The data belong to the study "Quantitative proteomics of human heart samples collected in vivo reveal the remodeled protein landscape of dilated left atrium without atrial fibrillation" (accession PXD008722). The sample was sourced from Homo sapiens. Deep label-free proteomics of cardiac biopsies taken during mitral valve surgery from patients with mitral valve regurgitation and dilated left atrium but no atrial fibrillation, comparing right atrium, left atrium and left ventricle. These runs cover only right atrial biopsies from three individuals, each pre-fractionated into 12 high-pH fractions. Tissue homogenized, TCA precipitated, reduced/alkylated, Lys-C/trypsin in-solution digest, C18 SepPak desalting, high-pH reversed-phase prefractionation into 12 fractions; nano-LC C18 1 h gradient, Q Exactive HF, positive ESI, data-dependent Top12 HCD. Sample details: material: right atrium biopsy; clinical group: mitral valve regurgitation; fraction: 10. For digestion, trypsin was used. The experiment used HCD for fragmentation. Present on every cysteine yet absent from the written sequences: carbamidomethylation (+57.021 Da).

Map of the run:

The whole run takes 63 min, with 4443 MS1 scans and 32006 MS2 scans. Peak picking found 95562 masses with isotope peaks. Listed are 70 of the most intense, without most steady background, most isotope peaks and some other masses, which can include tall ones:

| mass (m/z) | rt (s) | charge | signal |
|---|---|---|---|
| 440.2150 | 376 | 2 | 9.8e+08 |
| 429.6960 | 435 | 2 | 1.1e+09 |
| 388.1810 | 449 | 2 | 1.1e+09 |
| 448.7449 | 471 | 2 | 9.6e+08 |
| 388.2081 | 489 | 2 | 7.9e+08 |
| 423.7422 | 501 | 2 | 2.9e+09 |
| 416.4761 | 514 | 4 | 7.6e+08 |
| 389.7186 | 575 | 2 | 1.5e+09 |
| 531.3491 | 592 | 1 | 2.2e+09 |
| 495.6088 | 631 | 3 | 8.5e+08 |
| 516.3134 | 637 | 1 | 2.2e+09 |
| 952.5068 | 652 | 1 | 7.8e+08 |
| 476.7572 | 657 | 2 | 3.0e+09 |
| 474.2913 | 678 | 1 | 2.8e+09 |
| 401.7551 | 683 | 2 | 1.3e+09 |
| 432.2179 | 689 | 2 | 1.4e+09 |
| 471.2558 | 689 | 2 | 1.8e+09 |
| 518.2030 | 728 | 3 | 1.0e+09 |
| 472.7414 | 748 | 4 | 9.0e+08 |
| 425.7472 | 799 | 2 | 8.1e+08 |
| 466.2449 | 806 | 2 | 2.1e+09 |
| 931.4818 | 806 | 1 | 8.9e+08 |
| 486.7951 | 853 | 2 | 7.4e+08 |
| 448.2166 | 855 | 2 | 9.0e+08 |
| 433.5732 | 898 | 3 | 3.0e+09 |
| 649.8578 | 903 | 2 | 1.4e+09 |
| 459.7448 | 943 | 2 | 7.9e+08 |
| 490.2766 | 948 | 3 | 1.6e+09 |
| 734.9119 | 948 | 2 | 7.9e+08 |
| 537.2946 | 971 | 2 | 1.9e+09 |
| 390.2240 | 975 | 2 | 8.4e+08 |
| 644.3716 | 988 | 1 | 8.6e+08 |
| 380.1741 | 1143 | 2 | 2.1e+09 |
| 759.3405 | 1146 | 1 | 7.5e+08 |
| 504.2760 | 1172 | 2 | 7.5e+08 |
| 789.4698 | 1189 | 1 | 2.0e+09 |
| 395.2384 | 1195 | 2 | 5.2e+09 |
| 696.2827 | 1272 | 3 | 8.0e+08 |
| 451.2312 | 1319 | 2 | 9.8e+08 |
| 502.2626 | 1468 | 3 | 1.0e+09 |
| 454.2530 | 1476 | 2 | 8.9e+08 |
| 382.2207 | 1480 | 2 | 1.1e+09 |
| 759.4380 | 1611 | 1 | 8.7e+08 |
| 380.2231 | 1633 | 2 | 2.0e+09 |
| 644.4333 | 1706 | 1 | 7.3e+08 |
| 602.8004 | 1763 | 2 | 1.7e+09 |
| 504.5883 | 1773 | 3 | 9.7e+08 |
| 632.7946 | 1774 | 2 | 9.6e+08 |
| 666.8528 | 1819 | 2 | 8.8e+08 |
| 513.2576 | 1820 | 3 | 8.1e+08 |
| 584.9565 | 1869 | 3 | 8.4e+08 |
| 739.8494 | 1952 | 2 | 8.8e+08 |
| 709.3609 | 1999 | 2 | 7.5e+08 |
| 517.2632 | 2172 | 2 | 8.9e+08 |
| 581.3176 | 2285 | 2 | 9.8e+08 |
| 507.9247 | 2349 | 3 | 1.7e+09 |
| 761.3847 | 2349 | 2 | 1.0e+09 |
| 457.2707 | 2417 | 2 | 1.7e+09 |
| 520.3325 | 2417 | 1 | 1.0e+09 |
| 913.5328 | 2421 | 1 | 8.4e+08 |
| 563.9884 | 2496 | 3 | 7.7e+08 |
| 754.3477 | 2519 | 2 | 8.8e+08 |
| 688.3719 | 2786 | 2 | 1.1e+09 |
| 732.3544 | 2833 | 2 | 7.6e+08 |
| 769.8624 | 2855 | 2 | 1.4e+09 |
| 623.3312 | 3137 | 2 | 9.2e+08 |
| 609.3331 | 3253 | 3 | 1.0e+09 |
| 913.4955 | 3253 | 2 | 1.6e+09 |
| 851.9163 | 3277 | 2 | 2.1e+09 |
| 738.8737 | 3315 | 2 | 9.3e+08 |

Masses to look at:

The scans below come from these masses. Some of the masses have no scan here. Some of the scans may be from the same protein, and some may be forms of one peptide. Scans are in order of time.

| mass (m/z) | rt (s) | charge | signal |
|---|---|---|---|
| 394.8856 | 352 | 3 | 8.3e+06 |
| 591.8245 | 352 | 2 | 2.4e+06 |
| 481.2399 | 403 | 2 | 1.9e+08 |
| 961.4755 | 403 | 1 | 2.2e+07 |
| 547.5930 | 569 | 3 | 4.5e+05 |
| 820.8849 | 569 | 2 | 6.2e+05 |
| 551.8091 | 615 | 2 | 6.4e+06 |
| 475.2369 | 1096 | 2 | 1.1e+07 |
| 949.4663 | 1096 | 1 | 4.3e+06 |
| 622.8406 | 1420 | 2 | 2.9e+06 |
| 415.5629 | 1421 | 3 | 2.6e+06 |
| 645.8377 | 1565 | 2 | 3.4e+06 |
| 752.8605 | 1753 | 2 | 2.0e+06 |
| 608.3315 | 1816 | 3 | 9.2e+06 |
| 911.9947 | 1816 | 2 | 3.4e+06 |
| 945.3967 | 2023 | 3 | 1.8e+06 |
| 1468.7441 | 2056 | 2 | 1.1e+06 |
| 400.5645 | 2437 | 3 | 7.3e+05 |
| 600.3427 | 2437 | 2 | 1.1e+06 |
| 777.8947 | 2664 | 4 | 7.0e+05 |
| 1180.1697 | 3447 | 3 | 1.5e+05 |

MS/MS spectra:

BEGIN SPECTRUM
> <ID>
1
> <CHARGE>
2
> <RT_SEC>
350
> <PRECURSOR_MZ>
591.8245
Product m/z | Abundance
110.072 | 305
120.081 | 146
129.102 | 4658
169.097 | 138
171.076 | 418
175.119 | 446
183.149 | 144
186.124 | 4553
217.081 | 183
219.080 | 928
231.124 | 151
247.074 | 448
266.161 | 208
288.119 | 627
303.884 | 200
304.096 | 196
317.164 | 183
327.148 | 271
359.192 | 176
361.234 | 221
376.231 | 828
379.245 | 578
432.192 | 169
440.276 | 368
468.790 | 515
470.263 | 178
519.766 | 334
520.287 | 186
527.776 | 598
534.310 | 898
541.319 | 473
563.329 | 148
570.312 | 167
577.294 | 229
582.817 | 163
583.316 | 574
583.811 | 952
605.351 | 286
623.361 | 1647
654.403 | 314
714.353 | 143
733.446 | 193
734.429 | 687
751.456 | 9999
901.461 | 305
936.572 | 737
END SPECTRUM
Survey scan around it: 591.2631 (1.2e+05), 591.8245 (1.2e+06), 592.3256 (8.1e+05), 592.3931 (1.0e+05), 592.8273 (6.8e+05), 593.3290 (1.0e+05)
Top hit: DMGKPITHRK 99%
From: Netrin-1 (NTN1, O95631)
Ion assignments: 110.07 = immonium H | 129.10 = y1-H2O | 186.12 = int. GK | 219.08 = a2 | 247.07 = b2 | 304.10 = b3 | 317.16 = int. MGK | 376.23 = y6(2+) | 432.19 = b4 | 440.28 = y3 | 468.79 = y8(2+) | 534.31 = y9(2+) | 541.32 = y4 | 582.82 = parent-H2O(2+) | 583.32 = parent-NH3(2+) | 605.35 = int. PITHR | 654.40 = y5 | 733.45 = y6-H2O | 734.43 = y6-NH3 | 751.46 = y6 | 936.57 = y8

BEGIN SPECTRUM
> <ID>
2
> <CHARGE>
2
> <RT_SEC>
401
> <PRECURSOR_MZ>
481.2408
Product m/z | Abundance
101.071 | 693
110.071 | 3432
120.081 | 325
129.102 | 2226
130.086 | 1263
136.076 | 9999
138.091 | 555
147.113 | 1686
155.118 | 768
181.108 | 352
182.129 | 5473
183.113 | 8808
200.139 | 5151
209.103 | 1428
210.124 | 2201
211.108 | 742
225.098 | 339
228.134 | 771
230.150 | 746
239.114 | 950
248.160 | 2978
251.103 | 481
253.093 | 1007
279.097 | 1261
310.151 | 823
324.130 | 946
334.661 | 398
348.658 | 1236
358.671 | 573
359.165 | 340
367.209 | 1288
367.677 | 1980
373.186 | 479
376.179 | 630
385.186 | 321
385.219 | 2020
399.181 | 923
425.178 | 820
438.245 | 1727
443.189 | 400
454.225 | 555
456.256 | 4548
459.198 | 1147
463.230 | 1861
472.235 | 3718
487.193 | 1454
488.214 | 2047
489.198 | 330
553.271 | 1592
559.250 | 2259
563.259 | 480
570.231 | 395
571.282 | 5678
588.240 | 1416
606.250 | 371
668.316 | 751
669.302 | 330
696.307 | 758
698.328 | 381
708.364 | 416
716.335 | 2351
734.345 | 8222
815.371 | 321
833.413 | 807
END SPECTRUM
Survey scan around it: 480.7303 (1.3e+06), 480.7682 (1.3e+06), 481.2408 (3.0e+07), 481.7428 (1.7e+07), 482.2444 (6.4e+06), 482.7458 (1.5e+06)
Top hit: QVYDAHTK 99%
From: Caveolin-1 (CAV1, Q03135)
Ion assignments: 101.07 = a1 | 110.07 = immonium H | 129.10 = y1-H2O | 130.09 = y1-NH3 | 136.08 = immonium Y | 147.11 = y1 | 181.11 = int. AH-CO | 200.14 = a2 | 209.10 = int. AH | 210.12 = b2-H2O | 211.11 = b2-NH3 | 228.13 = b2 | 230.15 = y2-H2O | 239.11 = int. HT | 248.16 = y2 | 251.10 = int. YD-CO | 279.10 = int. YD | 310.15 = int. AHT | 324.13 = int. DAH | 348.66 = b6-H2O(2+) | 358.67 = y6-H2O(2+) | 359.17 = y6-NH3(2+) | 367.21 = y3-H2O | 367.68 = y6(2+) | 373.19 = b3-H2O | 385.22 = y3 | 399.18 = b7-H2O(2+) | 425.18 = int. DAHT | 438.25 = y4-H2O | 456.26 = y4 | 472.24 = parent-H2O(2+) | 487.19 = int. YDAH | 488.21 = b4-H2O | 489.20 = b4-NH3 | 553.27 = y5-H2O | 559.25 = b5-H2O | 571.28 = y5 | 696.31 = b6-H2O | 716.34 = y6-H2O | 734.35 = y6 | 815.37 = b7 | 833.41 = y7

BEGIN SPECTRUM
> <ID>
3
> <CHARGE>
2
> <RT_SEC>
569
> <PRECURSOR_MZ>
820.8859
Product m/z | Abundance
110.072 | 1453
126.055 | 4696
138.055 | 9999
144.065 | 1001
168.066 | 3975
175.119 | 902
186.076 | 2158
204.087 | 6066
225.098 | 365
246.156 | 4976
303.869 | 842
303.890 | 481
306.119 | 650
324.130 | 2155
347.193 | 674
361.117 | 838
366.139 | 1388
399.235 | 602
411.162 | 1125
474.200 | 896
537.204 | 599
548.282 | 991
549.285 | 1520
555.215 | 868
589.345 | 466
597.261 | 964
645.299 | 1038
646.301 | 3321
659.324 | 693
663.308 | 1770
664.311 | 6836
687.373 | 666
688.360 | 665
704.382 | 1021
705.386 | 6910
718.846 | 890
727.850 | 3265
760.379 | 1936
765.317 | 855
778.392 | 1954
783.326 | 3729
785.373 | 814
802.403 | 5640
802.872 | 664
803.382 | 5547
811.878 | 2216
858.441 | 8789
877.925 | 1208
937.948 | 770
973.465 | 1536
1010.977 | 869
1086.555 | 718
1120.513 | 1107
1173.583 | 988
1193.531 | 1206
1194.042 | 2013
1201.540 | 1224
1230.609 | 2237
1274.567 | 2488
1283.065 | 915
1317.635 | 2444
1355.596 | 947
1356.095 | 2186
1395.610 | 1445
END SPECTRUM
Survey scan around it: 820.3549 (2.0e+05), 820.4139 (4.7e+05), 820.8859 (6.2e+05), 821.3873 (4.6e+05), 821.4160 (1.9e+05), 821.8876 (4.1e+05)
Top hit: ADHSGSLDPTNKGDAR 99%
From: G protein-regulated inducer of neurite outgrowth 3 (GPRIN3, Q6ZVF9)
Ion assignments: 110.07 = immonium H | 175.12 = y1 | 246.16 = y2 | 306.12 = b3-H2O | 324.13 = b3 | 411.16 = b4 | 537.20 = b6-H2O | 555.22 = b6 | 659.32 = y13(2+) | 718.85 = y14-H2O(2+) | 727.85 = y14(2+) | 765.32 = b8-H2O | 783.33 = b8 | 785.37 = y15(2+) | 811.88 = parent-H2O(2+) | 858.44 = y8 | 973.47 = y9 | 1086.56 = y10 | 1173.58 = y11 | 1230.61 = y12 | 1317.64 = y13 | 1395.61 = b14

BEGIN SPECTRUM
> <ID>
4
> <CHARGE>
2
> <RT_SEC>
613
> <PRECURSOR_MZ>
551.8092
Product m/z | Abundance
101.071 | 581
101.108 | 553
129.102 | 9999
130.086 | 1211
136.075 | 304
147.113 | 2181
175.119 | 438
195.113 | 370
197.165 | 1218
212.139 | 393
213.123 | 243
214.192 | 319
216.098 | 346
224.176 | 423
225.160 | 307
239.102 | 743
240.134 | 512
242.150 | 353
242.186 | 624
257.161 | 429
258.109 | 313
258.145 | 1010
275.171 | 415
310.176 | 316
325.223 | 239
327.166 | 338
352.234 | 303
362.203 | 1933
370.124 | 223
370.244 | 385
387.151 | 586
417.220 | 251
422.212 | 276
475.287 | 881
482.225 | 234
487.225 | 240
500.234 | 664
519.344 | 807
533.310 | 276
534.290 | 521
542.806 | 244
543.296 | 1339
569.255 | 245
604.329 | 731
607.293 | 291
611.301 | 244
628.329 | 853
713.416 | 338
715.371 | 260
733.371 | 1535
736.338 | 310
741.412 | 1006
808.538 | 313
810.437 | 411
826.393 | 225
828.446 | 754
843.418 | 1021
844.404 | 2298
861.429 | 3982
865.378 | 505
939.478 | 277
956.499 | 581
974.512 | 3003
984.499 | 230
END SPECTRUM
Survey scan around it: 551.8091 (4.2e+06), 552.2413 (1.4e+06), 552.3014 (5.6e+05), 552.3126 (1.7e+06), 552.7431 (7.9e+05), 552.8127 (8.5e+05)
Top hit: KIQEEISQK 99%
From: Palmdelphin (PALMD, Q9NP74)
Ion assignments: 101.07 = immonium Q | 101.11 = a1 | 129.10 = y1-H2O | 130.09 = y1-NH3 | 147.11 = y1 | 214.19 = a2 | 216.10 = int. SQ | 224.18 = b2-H2O | 225.16 = b2-NH3 | 242.15 = int. IQ | 242.19 = b2 | 257.16 = y2-H2O | 258.11 = int. QE | 258.15 = y2-NH3 | 275.17 = y2 | 352.23 = b3-H2O | 362.20 = y3 | 370.24 = b3 | 387.15 = int. QEE | 422.21 = y7-H2O(2+) | 475.29 = y4 | 500.23 = int. IQEE | 542.81 = parent-H2O(2+) | 543.30 = parent-NH3(2+) | 604.33 = y5 | 611.30 = b5-NH3 | 628.33 = b5 | 713.42 = a6 | 733.37 = y6 | 741.41 = b6 | 810.44 = b7-H2O | 828.45 = b7 | 843.42 = y7-H2O | 844.40 = y7-NH3 | 861.43 = y7 | 939.48 = b8-NH3 | 956.50 = b8 | 974.51 = y8

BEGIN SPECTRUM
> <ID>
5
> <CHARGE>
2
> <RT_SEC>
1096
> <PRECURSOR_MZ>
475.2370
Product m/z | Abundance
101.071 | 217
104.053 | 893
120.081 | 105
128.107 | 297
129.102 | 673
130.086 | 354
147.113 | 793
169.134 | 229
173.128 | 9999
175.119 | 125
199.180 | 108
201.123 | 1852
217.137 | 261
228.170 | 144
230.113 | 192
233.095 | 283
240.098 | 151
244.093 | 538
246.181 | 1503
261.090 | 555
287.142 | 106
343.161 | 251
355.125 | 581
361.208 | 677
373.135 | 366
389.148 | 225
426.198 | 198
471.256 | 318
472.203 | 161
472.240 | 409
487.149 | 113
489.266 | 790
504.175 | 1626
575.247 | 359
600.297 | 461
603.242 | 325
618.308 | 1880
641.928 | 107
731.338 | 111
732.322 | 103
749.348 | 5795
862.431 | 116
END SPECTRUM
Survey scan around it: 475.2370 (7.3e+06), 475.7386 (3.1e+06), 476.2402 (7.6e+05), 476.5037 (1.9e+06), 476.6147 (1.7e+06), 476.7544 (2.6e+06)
Top hit: SLMEQDVK 99%
From: Fermitin family homolog 2 (FERMT2, Q96AC1)
Ion assignments: 101.07 = immonium Q | 104.05 = immonium M | 129.10 = y1-H2O | 130.09 = y1-NH3 | 147.11 = y1 | 173.13 = a2 | 201.12 = b2 | 228.17 = y2-H2O | 233.10 = int. ME-CO | 244.09 = int. QD | 246.18 = y2 | 261.09 = int. ME | 343.16 = int. QDV | 355.13 = int. EQD-H2O | 361.21 = y3 | 373.14 = int. EQD | 389.15 = int. MEQ | 471.26 = y4-H2O | 472.20 = int. EQDV | 472.24 = y4-NH3 | 489.27 = y4 | 504.18 = int. MEQD | 600.30 = y5-H2O | 618.31 = y5 | 731.34 = y6-H2O | 732.32 = y6-NH3 | 749.35 = y6 | 862.43 = y7

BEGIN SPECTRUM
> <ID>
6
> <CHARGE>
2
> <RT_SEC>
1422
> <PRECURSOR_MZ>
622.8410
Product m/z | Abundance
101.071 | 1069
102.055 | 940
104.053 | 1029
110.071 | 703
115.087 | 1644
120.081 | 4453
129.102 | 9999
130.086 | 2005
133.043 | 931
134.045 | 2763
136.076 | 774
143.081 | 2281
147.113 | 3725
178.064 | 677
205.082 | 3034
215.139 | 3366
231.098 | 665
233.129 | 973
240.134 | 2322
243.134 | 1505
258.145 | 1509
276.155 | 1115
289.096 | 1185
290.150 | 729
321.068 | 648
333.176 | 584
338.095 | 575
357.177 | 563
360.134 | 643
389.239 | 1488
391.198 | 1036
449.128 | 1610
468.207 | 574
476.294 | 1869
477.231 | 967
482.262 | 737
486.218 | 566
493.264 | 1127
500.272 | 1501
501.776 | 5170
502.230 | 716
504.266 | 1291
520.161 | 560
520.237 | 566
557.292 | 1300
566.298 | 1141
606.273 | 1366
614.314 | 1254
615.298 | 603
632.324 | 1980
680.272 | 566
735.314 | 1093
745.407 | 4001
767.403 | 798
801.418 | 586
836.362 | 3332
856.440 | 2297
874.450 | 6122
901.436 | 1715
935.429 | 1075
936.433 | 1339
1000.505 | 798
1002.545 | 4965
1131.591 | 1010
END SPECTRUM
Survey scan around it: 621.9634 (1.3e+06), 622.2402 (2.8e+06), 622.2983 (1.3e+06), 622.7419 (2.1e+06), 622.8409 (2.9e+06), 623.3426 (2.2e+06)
Top hit: LEKEIQDLEK 99%
From: Palmdelphin (PALMD, Q9NP74)
Ion assignments: 101.07 = immonium Q | 102.06 = immonium E | 129.10 = y1-H2O | 130.09 = y1-NH3 | 147.11 = y1 | 215.14 = a2 | 243.13 = b2 | 258.15 = y2-H2O | 276.16 = y2 | 357.18 = int. IQD | 389.24 = y3 | 482.26 = b4-H2O | 486.22 = int. EIQD | 493.26 = y8-NH3(2+) | 500.27 = b4 | 501.78 = y8(2+) | 504.27 = y4 | 557.29 = y9-H2O(2+) | 566.30 = y9(2+) | 614.31 = y5-H2O | 615.30 = y5-NH3 | 632.32 = y5 | 745.41 = y6 | 856.44 = b7 | 874.45 = y7 | 1002.55 = y8 | 1131.59 = y9

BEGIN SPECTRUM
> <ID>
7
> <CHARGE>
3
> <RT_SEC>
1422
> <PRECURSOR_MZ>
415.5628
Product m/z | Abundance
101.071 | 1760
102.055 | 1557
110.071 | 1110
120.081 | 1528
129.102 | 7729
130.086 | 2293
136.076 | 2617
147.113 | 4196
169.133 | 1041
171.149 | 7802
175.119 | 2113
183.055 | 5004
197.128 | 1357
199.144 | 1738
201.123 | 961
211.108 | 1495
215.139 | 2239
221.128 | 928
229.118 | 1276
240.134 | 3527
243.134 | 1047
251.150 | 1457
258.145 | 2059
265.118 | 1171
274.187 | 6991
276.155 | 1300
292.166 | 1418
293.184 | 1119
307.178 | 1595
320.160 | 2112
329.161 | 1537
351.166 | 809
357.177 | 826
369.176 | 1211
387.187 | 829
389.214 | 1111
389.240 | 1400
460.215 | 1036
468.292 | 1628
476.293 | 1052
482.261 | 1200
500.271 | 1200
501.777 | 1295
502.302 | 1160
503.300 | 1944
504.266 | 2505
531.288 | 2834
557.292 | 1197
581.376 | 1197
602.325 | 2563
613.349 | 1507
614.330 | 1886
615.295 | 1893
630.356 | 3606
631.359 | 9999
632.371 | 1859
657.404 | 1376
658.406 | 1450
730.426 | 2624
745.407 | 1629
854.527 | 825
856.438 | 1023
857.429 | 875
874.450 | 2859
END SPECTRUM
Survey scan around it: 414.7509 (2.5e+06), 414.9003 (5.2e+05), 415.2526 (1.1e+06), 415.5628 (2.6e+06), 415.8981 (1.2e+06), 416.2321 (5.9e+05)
The same neutral mass as scan 6, at another charge and at about the same time. Recurring here: that scan's b7, y1, y2, y3, y4, y6, y7 and y8(2+).
Top hit: LEKEIQDLEK 99%
From: Palmdelphin (PALMD, Q9NP74)
Ion assignments: 101.07 = immonium Q | 102.06 = immonium E | 129.10 = y1-H2O | 130.09 = y1-NH3 | 147.11 = y1 | 215.14 = a2 | 243.13 = b2 | 258.15 = y2-H2O | 276.16 = y2 | 307.18 = b5(2+) | 357.18 = int. IQD | 369.18 = int. EKE-H2O | 387.19 = int. EKE | 389.24 = y3 | 482.26 = b4-H2O | 500.27 = b4 | 501.78 = y8(2+) | 504.27 = y4 | 557.29 = y9-H2O(2+) | 613.35 = b5 | 615.30 = y5-NH3 | 745.41 = y6 | 856.44 = b7 | 857.43 = y7-NH3 | 874.45 = y7

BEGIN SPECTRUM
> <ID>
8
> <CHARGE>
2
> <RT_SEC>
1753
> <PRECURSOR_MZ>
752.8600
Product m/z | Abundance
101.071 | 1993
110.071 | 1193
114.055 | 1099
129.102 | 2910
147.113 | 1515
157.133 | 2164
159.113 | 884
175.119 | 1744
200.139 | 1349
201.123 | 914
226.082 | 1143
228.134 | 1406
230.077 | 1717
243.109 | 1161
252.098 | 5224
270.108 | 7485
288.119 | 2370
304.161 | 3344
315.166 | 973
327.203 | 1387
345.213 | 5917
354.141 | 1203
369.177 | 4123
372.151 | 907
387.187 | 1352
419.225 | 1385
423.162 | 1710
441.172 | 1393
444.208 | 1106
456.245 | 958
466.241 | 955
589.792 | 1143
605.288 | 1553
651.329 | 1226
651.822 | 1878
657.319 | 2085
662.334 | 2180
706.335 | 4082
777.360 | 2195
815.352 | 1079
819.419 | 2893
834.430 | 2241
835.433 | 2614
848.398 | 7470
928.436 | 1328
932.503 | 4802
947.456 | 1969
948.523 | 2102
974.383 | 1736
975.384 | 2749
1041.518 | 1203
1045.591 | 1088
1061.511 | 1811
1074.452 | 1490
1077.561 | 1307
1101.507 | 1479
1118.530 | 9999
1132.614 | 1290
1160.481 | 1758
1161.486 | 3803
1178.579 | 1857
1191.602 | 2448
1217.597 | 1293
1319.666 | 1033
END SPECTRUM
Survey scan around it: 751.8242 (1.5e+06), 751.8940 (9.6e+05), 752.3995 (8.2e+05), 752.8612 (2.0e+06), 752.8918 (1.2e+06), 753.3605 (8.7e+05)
Top hit: (ac)-ASSVGNVADSTEPTK 99%
From: UDP-N-acetylglucosamine--peptide N-acetylglucosaminyltransferase 110 kDa subunit (OGT, O15294)
Ion assignments: 114.06 = b1 | 129.10 = y1-H2O | 147.11 = y1 | 270.11 = b3-H2O | 288.12 = b3 | 327.20 = y3-H2O | 345.21 = y3 | 369.18 = b4-H2O | 387.19 = b4 | 444.21 = b5 | 456.25 = y4-H2O | 657.32 = b7 | 662.33 = y6 | 777.36 = y7 | 848.40 = y8 | 1061.51 = y10 | 1101.51 = y11-NH3 | 1118.53 = y11 | 1217.60 = y12
Probable second peptide in the scan: NLVHIITHGEEKD, 2+, precursor 752.89. Ions: 228.13 = b2 | 815.35 = y7 | 928.44 = y8 | 1041.52 = y9 | 1178.58 = y10

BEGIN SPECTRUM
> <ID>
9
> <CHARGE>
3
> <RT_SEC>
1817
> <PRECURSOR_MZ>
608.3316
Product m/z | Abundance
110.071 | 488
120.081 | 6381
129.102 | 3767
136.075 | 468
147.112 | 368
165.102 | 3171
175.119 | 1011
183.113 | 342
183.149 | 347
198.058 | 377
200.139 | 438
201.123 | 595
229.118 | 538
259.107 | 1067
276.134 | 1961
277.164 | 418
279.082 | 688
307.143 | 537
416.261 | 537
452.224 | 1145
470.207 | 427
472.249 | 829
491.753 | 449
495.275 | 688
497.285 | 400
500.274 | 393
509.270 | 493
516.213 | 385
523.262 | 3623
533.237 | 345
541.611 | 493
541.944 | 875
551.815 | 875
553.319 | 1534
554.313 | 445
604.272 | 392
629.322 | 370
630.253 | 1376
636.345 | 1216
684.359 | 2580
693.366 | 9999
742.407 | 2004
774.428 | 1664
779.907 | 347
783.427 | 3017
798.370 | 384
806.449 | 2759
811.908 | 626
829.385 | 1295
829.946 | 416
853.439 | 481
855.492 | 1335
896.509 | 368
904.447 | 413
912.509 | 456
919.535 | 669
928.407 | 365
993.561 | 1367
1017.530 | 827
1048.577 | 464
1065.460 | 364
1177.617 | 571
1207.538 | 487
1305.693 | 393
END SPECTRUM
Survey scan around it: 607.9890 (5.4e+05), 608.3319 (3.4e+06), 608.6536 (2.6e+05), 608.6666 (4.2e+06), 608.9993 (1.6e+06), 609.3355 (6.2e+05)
Top hit: FQGGKKEELIGIAYNR 99%
From: Fermitin family homolog 2 (FERMT2, Q96AC1)
Ion assignments: 120.08 = immonium F | 136.08 = immonium Y | 175.12 = y1 | 259.11 = b2-NH3 | 276.13 = b2 | 452.22 = y3 | 500.27 = int. KEEL | 509.27 = b9(2+) | 523.26 = y4 | 636.35 = y5 | 693.37 = y6 | 774.43 = y14(2+) | 806.45 = y7 | 829.95 = y15-NH3(2+) | 904.45 = b8 | 919.54 = y8 | 1017.53 = b9 | 1048.58 = y9 | 1177.62 = y10
Probable second peptide in the scan: KAPGVM(ox)DNPLVMHQLR, 3+, precursor 607.99. Ions: 200.14 = b2 | 416.26 = y3 | 553.32 = y4 | 684.36 = y5 | 783.43 = y6 | 829.39 = b8 | 896.51 = y7 | 993.56 = y8

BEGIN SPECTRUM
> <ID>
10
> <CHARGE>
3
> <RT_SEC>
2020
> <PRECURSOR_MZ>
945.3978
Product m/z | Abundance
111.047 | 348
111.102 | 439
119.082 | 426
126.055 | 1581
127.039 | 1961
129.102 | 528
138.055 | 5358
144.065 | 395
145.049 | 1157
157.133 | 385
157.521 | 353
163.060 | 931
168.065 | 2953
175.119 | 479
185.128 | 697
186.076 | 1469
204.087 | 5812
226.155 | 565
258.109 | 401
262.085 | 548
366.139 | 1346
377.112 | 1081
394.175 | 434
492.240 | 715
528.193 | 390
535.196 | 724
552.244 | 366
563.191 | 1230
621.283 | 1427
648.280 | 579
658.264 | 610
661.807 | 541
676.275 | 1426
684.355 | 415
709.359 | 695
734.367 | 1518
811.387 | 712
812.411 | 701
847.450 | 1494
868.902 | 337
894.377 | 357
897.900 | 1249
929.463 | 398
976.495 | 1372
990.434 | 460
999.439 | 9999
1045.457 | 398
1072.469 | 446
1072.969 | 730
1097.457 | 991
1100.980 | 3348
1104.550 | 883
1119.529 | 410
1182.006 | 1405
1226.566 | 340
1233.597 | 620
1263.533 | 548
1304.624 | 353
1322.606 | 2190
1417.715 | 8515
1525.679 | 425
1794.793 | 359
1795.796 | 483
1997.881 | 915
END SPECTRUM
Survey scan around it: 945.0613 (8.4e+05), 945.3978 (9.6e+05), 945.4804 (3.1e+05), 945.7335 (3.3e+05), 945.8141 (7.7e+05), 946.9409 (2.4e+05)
Top hit: TCDWLPKPN(HexNAc2Hex3Fuc1)MSASCK via the M+1 peak 90%
From: Prosaposin (PSAP, P07602)
Ion assignments: 129.10 = y1-H2O | 138.06 = HexNAc fragment | 144.07 = HexNAc fragment | 168.07 = HexNAc-2H2O | 186.08 = HexNAc-H2O | 204.09 = HexNAc | 226.16 = int. PK | 262.09 = b2 | 366.14 = HexHexNAc | 377.11 = b3 | 394.18 = y3 | 528.19 = Hex2HexNAc | 535.20 = a4 | 552.24 = y5 | 563.19 = b4 | 648.28 = a5 | 658.26 = b5-H2O | 676.28 = b5 | 894.38 = y8 | 897.90 = Y0(2+) | 999.44 = Y1(2+) | 1072.47 = Y1+Fuc(2+) | 1072.97 = Y1+Fuc(2+)+i | 1100.98 = Y2(2+) | 1119.53 = y10 | 1182.01 = Y3(2+) | 1794.79 = Y0 | 1795.80 = Y0+i | 1997.88 = Y1

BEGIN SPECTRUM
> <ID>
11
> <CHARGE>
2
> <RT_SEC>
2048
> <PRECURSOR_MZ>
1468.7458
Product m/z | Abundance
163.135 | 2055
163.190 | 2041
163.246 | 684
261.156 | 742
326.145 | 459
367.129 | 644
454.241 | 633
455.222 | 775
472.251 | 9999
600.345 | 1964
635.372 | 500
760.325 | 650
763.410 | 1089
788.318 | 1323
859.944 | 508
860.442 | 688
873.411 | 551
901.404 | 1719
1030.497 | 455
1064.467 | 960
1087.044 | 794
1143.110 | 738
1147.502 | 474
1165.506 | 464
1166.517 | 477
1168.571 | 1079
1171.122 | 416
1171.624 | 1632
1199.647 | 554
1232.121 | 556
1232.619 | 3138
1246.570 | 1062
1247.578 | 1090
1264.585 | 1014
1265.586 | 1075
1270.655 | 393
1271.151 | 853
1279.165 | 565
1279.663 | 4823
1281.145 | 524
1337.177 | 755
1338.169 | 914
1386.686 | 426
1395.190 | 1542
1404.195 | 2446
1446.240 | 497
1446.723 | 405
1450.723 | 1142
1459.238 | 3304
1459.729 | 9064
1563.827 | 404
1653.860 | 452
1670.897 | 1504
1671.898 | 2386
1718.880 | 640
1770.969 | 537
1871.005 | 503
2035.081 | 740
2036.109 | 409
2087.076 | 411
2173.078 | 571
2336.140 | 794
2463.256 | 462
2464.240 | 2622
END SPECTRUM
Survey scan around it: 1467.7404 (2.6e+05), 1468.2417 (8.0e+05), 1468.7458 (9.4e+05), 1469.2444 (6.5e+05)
Top hit: YVDSEGHLYTVPIREQGN(deam)IYKPNNK via the M+1 peak 55% / YVDSEGHLYTVPIREQ(deam)GNIYKPNNK via the M+1 peak 35%
From: Caveolin-1 (CAV1, Q03135)
Ion assignments (first sequence): 261.16 = y2 | 326.15 = int. PNN | 454.24 = y4-H2O | 455.22 = y4-NH3 | 472.25 = y4 | 600.35 = y5 | 763.41 = y6 | 788.32 = b7 | 873.41 = a8 | 901.40 = b8 | 1030.50 = b18(2+) | 1064.47 = b9 | 1087.04 = b19(2+) | 1143.11 = y19(2+) | 1147.50 = b10-H2O | 1165.51 = b10 | 1166.52 = b10+i | 1168.57 = b20(2+) | 1171.62 = y20(2+) | 1232.62 = b21(2+) | 1246.57 = b11-H2O | 1247.58 = b11-H2O+i | 1264.59 = b11 | 1265.59 = b11+i | 1270.66 = y22-H2O(2+) | 1271.15 = y22-NH3(2+) | 1279.66 = y22(2+) | 1281.15 = b22(2+) | 1337.18 = y23(2+) | 1338.17 = b23(2+) | 1386.69 = y24(2+) | 1395.19 = b24(2+) | 1459.24 = parent-H2O(2+) | 1459.73 = parent-NH3(2+) | 1653.86 = y14-H2O | 1671.90 = y14 | 1770.97 = y15 | 2035.08 = y17 | 2173.08 = b19 | 2336.14 = b20 | 2464.24 = b21

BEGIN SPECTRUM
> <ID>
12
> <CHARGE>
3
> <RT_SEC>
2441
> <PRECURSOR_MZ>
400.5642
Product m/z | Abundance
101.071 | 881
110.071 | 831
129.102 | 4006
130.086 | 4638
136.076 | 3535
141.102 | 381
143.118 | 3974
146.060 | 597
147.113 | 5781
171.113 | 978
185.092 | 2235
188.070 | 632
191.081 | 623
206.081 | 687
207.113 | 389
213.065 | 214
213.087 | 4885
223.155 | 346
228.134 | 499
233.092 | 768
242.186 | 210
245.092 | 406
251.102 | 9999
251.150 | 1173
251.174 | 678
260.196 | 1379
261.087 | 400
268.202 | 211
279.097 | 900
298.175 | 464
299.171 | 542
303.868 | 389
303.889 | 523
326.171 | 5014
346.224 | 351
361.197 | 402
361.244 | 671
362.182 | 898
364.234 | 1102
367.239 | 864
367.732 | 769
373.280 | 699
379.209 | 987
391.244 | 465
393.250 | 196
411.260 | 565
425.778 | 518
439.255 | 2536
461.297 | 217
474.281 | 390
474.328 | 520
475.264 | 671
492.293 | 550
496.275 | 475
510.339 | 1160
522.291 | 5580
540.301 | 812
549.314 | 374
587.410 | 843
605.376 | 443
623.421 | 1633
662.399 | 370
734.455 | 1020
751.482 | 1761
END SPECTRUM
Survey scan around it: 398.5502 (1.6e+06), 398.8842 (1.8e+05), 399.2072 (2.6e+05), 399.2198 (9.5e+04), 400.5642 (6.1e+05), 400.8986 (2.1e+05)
Top hit: DYAVQIHILK 99%
From: Netrin-1 (NTN1, O95631)
Ion assignments: 101.07 = immonium Q | 110.07 = immonium H | 129.10 = y1-H2O | 130.09 = y1-NH3 | 136.08 = immonium Y | 143.12 = int. AV-CO | 147.11 = y1 | 171.11 = int. AV | 223.16 = int. IH-CO | 228.13 = int. VQ | 242.19 = y2-H2O | 251.10 = a2 | 251.15 = int. IH | 260.20 = y2 | 261.09 = b2-H2O | 279.10 = b2 | 299.17 = int. AVQ | 364.23 = int. IHI | 367.73 = y6-NH3(2+) | 373.28 = y3 | 379.21 = int. QIH | 425.78 = y7(2+) | 461.30 = y8(2+) | 492.29 = int. QIHI | 510.34 = y4 | 623.42 = y5 | 734.46 = y6-NH3 | 751.48 = y6

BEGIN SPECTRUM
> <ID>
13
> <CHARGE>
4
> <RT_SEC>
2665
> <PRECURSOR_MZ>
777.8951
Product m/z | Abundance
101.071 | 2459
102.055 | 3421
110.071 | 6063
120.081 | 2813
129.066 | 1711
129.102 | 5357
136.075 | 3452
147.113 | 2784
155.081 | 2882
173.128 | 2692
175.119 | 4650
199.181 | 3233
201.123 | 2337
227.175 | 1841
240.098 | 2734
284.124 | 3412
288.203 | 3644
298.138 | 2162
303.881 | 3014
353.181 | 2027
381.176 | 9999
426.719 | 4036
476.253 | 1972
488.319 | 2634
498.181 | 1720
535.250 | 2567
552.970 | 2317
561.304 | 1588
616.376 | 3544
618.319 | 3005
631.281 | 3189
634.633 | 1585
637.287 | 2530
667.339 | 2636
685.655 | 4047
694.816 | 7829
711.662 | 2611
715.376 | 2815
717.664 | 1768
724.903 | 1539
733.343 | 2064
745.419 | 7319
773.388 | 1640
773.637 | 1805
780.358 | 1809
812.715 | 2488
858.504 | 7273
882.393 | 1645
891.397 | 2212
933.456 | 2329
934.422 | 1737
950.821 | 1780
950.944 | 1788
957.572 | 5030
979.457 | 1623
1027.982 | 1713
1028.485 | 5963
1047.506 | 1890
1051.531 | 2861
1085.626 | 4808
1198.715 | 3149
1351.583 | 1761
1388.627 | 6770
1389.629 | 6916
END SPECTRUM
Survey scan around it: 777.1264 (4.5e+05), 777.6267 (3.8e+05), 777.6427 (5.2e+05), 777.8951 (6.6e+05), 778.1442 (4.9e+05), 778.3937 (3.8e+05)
Top hit: EQEEMKKQNQQDQHQIQVLEQSILR via the M+1 peak 99%
From: Palmdelphin (PALMD, Q9NP74)
Ion assignments: 101.07 = immonium Q | 102.06 = a1 | 110.07 = immonium H | 175.12 = y1 | 240.10 = b2-H2O | 288.20 = y2 | 488.32 = y4 | 498.18 = b4-H2O | 616.38 = y5 | 717.66 = b17(3+) | 745.42 = y6 | 773.39 = parent-NH3(4+) | 773.64 = parent-NH3(4+)+i | 858.50 = y7 | 882.39 = b14-H2O(2+) | 891.40 = b14(2+) | 950.82 = y23(3+) | 957.57 = y8 | 1085.63 = y9 | 1198.72 = y10

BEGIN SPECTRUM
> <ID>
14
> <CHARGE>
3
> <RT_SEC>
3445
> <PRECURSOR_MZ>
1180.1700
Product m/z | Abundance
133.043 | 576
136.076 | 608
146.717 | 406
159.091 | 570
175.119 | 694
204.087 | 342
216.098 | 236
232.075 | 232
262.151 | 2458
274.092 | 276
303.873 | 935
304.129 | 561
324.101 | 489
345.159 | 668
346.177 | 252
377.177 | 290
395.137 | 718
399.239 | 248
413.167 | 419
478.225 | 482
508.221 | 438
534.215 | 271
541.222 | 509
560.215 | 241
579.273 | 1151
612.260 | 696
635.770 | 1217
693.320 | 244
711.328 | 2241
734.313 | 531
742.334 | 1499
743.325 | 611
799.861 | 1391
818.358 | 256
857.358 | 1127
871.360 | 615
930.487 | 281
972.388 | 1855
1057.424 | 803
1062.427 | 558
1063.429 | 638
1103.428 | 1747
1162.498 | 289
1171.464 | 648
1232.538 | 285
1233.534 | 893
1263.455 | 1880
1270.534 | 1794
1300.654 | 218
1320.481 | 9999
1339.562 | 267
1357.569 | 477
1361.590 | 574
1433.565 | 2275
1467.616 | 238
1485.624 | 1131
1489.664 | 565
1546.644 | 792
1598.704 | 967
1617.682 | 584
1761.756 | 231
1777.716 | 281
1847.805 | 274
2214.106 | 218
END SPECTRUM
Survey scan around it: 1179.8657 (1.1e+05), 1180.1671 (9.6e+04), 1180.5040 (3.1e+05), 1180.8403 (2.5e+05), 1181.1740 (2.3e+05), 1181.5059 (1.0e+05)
Top hit: AGAPDEAVCGENVSQIYCALLGCMDDYTTDSR 99%
From: Tubulin-specific chaperone D (TBCD, Q9BTW9)
Ion assignments: 133.04 = immonium C(cam) | 136.08 = immonium Y | 175.12 = y1 | 216.10 = int. SQ | 232.08 = int. CA | 262.15 = y2 | 324.10 = int. YC | 345.16 = int. CAL | 377.18 = y3 | 395.14 = int. YCA | 413.17 = int. APDE | 478.23 = y4 | 508.22 = int. IYCA | 541.22 = b6 | 579.27 = y5 | 612.26 = b7 | 693.32 = b8-H2O | 711.33 = b8 | 742.33 = y6 | 857.36 = y7 | 871.36 = b9 | 972.39 = y8 | 1057.42 = b11 | 1103.43 = y9 | 1171.46 = b12 | 1232.54 = y21-H2O(2+) | 1263.46 = y10 | 1270.53 = b13 | 1320.48 = y11 | 1339.56 = b14-H2O | 1357.57 = b14 | 1433.57 = y12 | 1467.62 = b15-H2O | 1485.62 = b15 | 1546.64 = y13 | 1598.70 = b16 | 1617.68 = y14 | 1761.76 = b17 | 1777.72 = y15

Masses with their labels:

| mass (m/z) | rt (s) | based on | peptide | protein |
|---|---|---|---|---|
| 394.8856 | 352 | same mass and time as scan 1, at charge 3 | DMGKPITHRK | NTN1 |
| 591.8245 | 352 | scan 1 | DMGKPITHRK | NTN1 |
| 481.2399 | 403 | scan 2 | QVYDAHTK | CAV1 |
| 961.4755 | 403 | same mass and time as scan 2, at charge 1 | QVYDAHTK | CAV1 |
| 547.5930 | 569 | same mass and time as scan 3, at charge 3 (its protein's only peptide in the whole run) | ADHSGSLDPTNKGDAR | GPRIN3 (rests on one peptide) |
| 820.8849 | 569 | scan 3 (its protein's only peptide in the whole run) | ADHSGSLDPTNKGDAR | GPRIN3 (rests on one peptide) |
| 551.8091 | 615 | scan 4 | KIQEEISQK | PALMD |
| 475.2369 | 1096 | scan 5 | SLMEQDVK | FERMT2 |
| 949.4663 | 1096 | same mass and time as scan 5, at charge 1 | SLMEQDVK | FERMT2 |
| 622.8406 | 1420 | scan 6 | LEKEIQDLEK | PALMD |
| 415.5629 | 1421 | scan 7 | LEKEIQDLEK | PALMD |
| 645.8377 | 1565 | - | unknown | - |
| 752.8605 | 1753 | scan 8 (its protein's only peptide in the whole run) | (ac)-ASSVGNVADSTEPTK | OGT (rests on one peptide) |
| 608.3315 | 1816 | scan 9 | FQGGKKEELIGIAYNR | FERMT2 |
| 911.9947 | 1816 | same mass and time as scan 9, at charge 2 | FQGGKKEELIGIAYNR | FERMT2 |
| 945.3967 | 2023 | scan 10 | TCDWLPKPN(HexNAc2Hex3Fuc1)MSASCK via the M+1 peak | PSAP |
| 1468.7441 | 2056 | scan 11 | YVDSEGHLYTVPIREQGN(deam)IYKPNNK via the M+1 peak (uncertain) | CAV1 |
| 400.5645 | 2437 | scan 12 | DYAVQIHILK | NTN1 |
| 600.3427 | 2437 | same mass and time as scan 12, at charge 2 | DYAVQIHILK | NTN1 |
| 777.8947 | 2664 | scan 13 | EQEEMKKQNQQDQHQIQVLEQSILR via the M+1 peak | PALMD |
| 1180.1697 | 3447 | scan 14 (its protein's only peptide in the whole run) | AGAPDEAVCGENVSQIYCALLGCMDDYTTDSR | TBCD (rests on one peptide) |

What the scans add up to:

- Scans 1 and 12: 2 peptides of Netrin-1 (NTN1, O95631). These scans cover residues 390-399 and 494-503 of its 604 residues.
- Scans 2 and 11: 2 peptides of Caveolin-1 (CAV1, Q03135). These scans cover residues 6-30 and 40-47 of its 178 residues.
- Scans 4, 6, 7 and 13: 3 peptides of Palmdelphin (PALMD, Q9NP74). These scans cover residues 19-27 and 60-94 of its 551 residues.
- Scans 5 and 9: 2 peptides of Fermitin family homolog 2 (FERMT2, Q96AC1). These scans cover residues 258-265 and 577-592 of its 680 residues.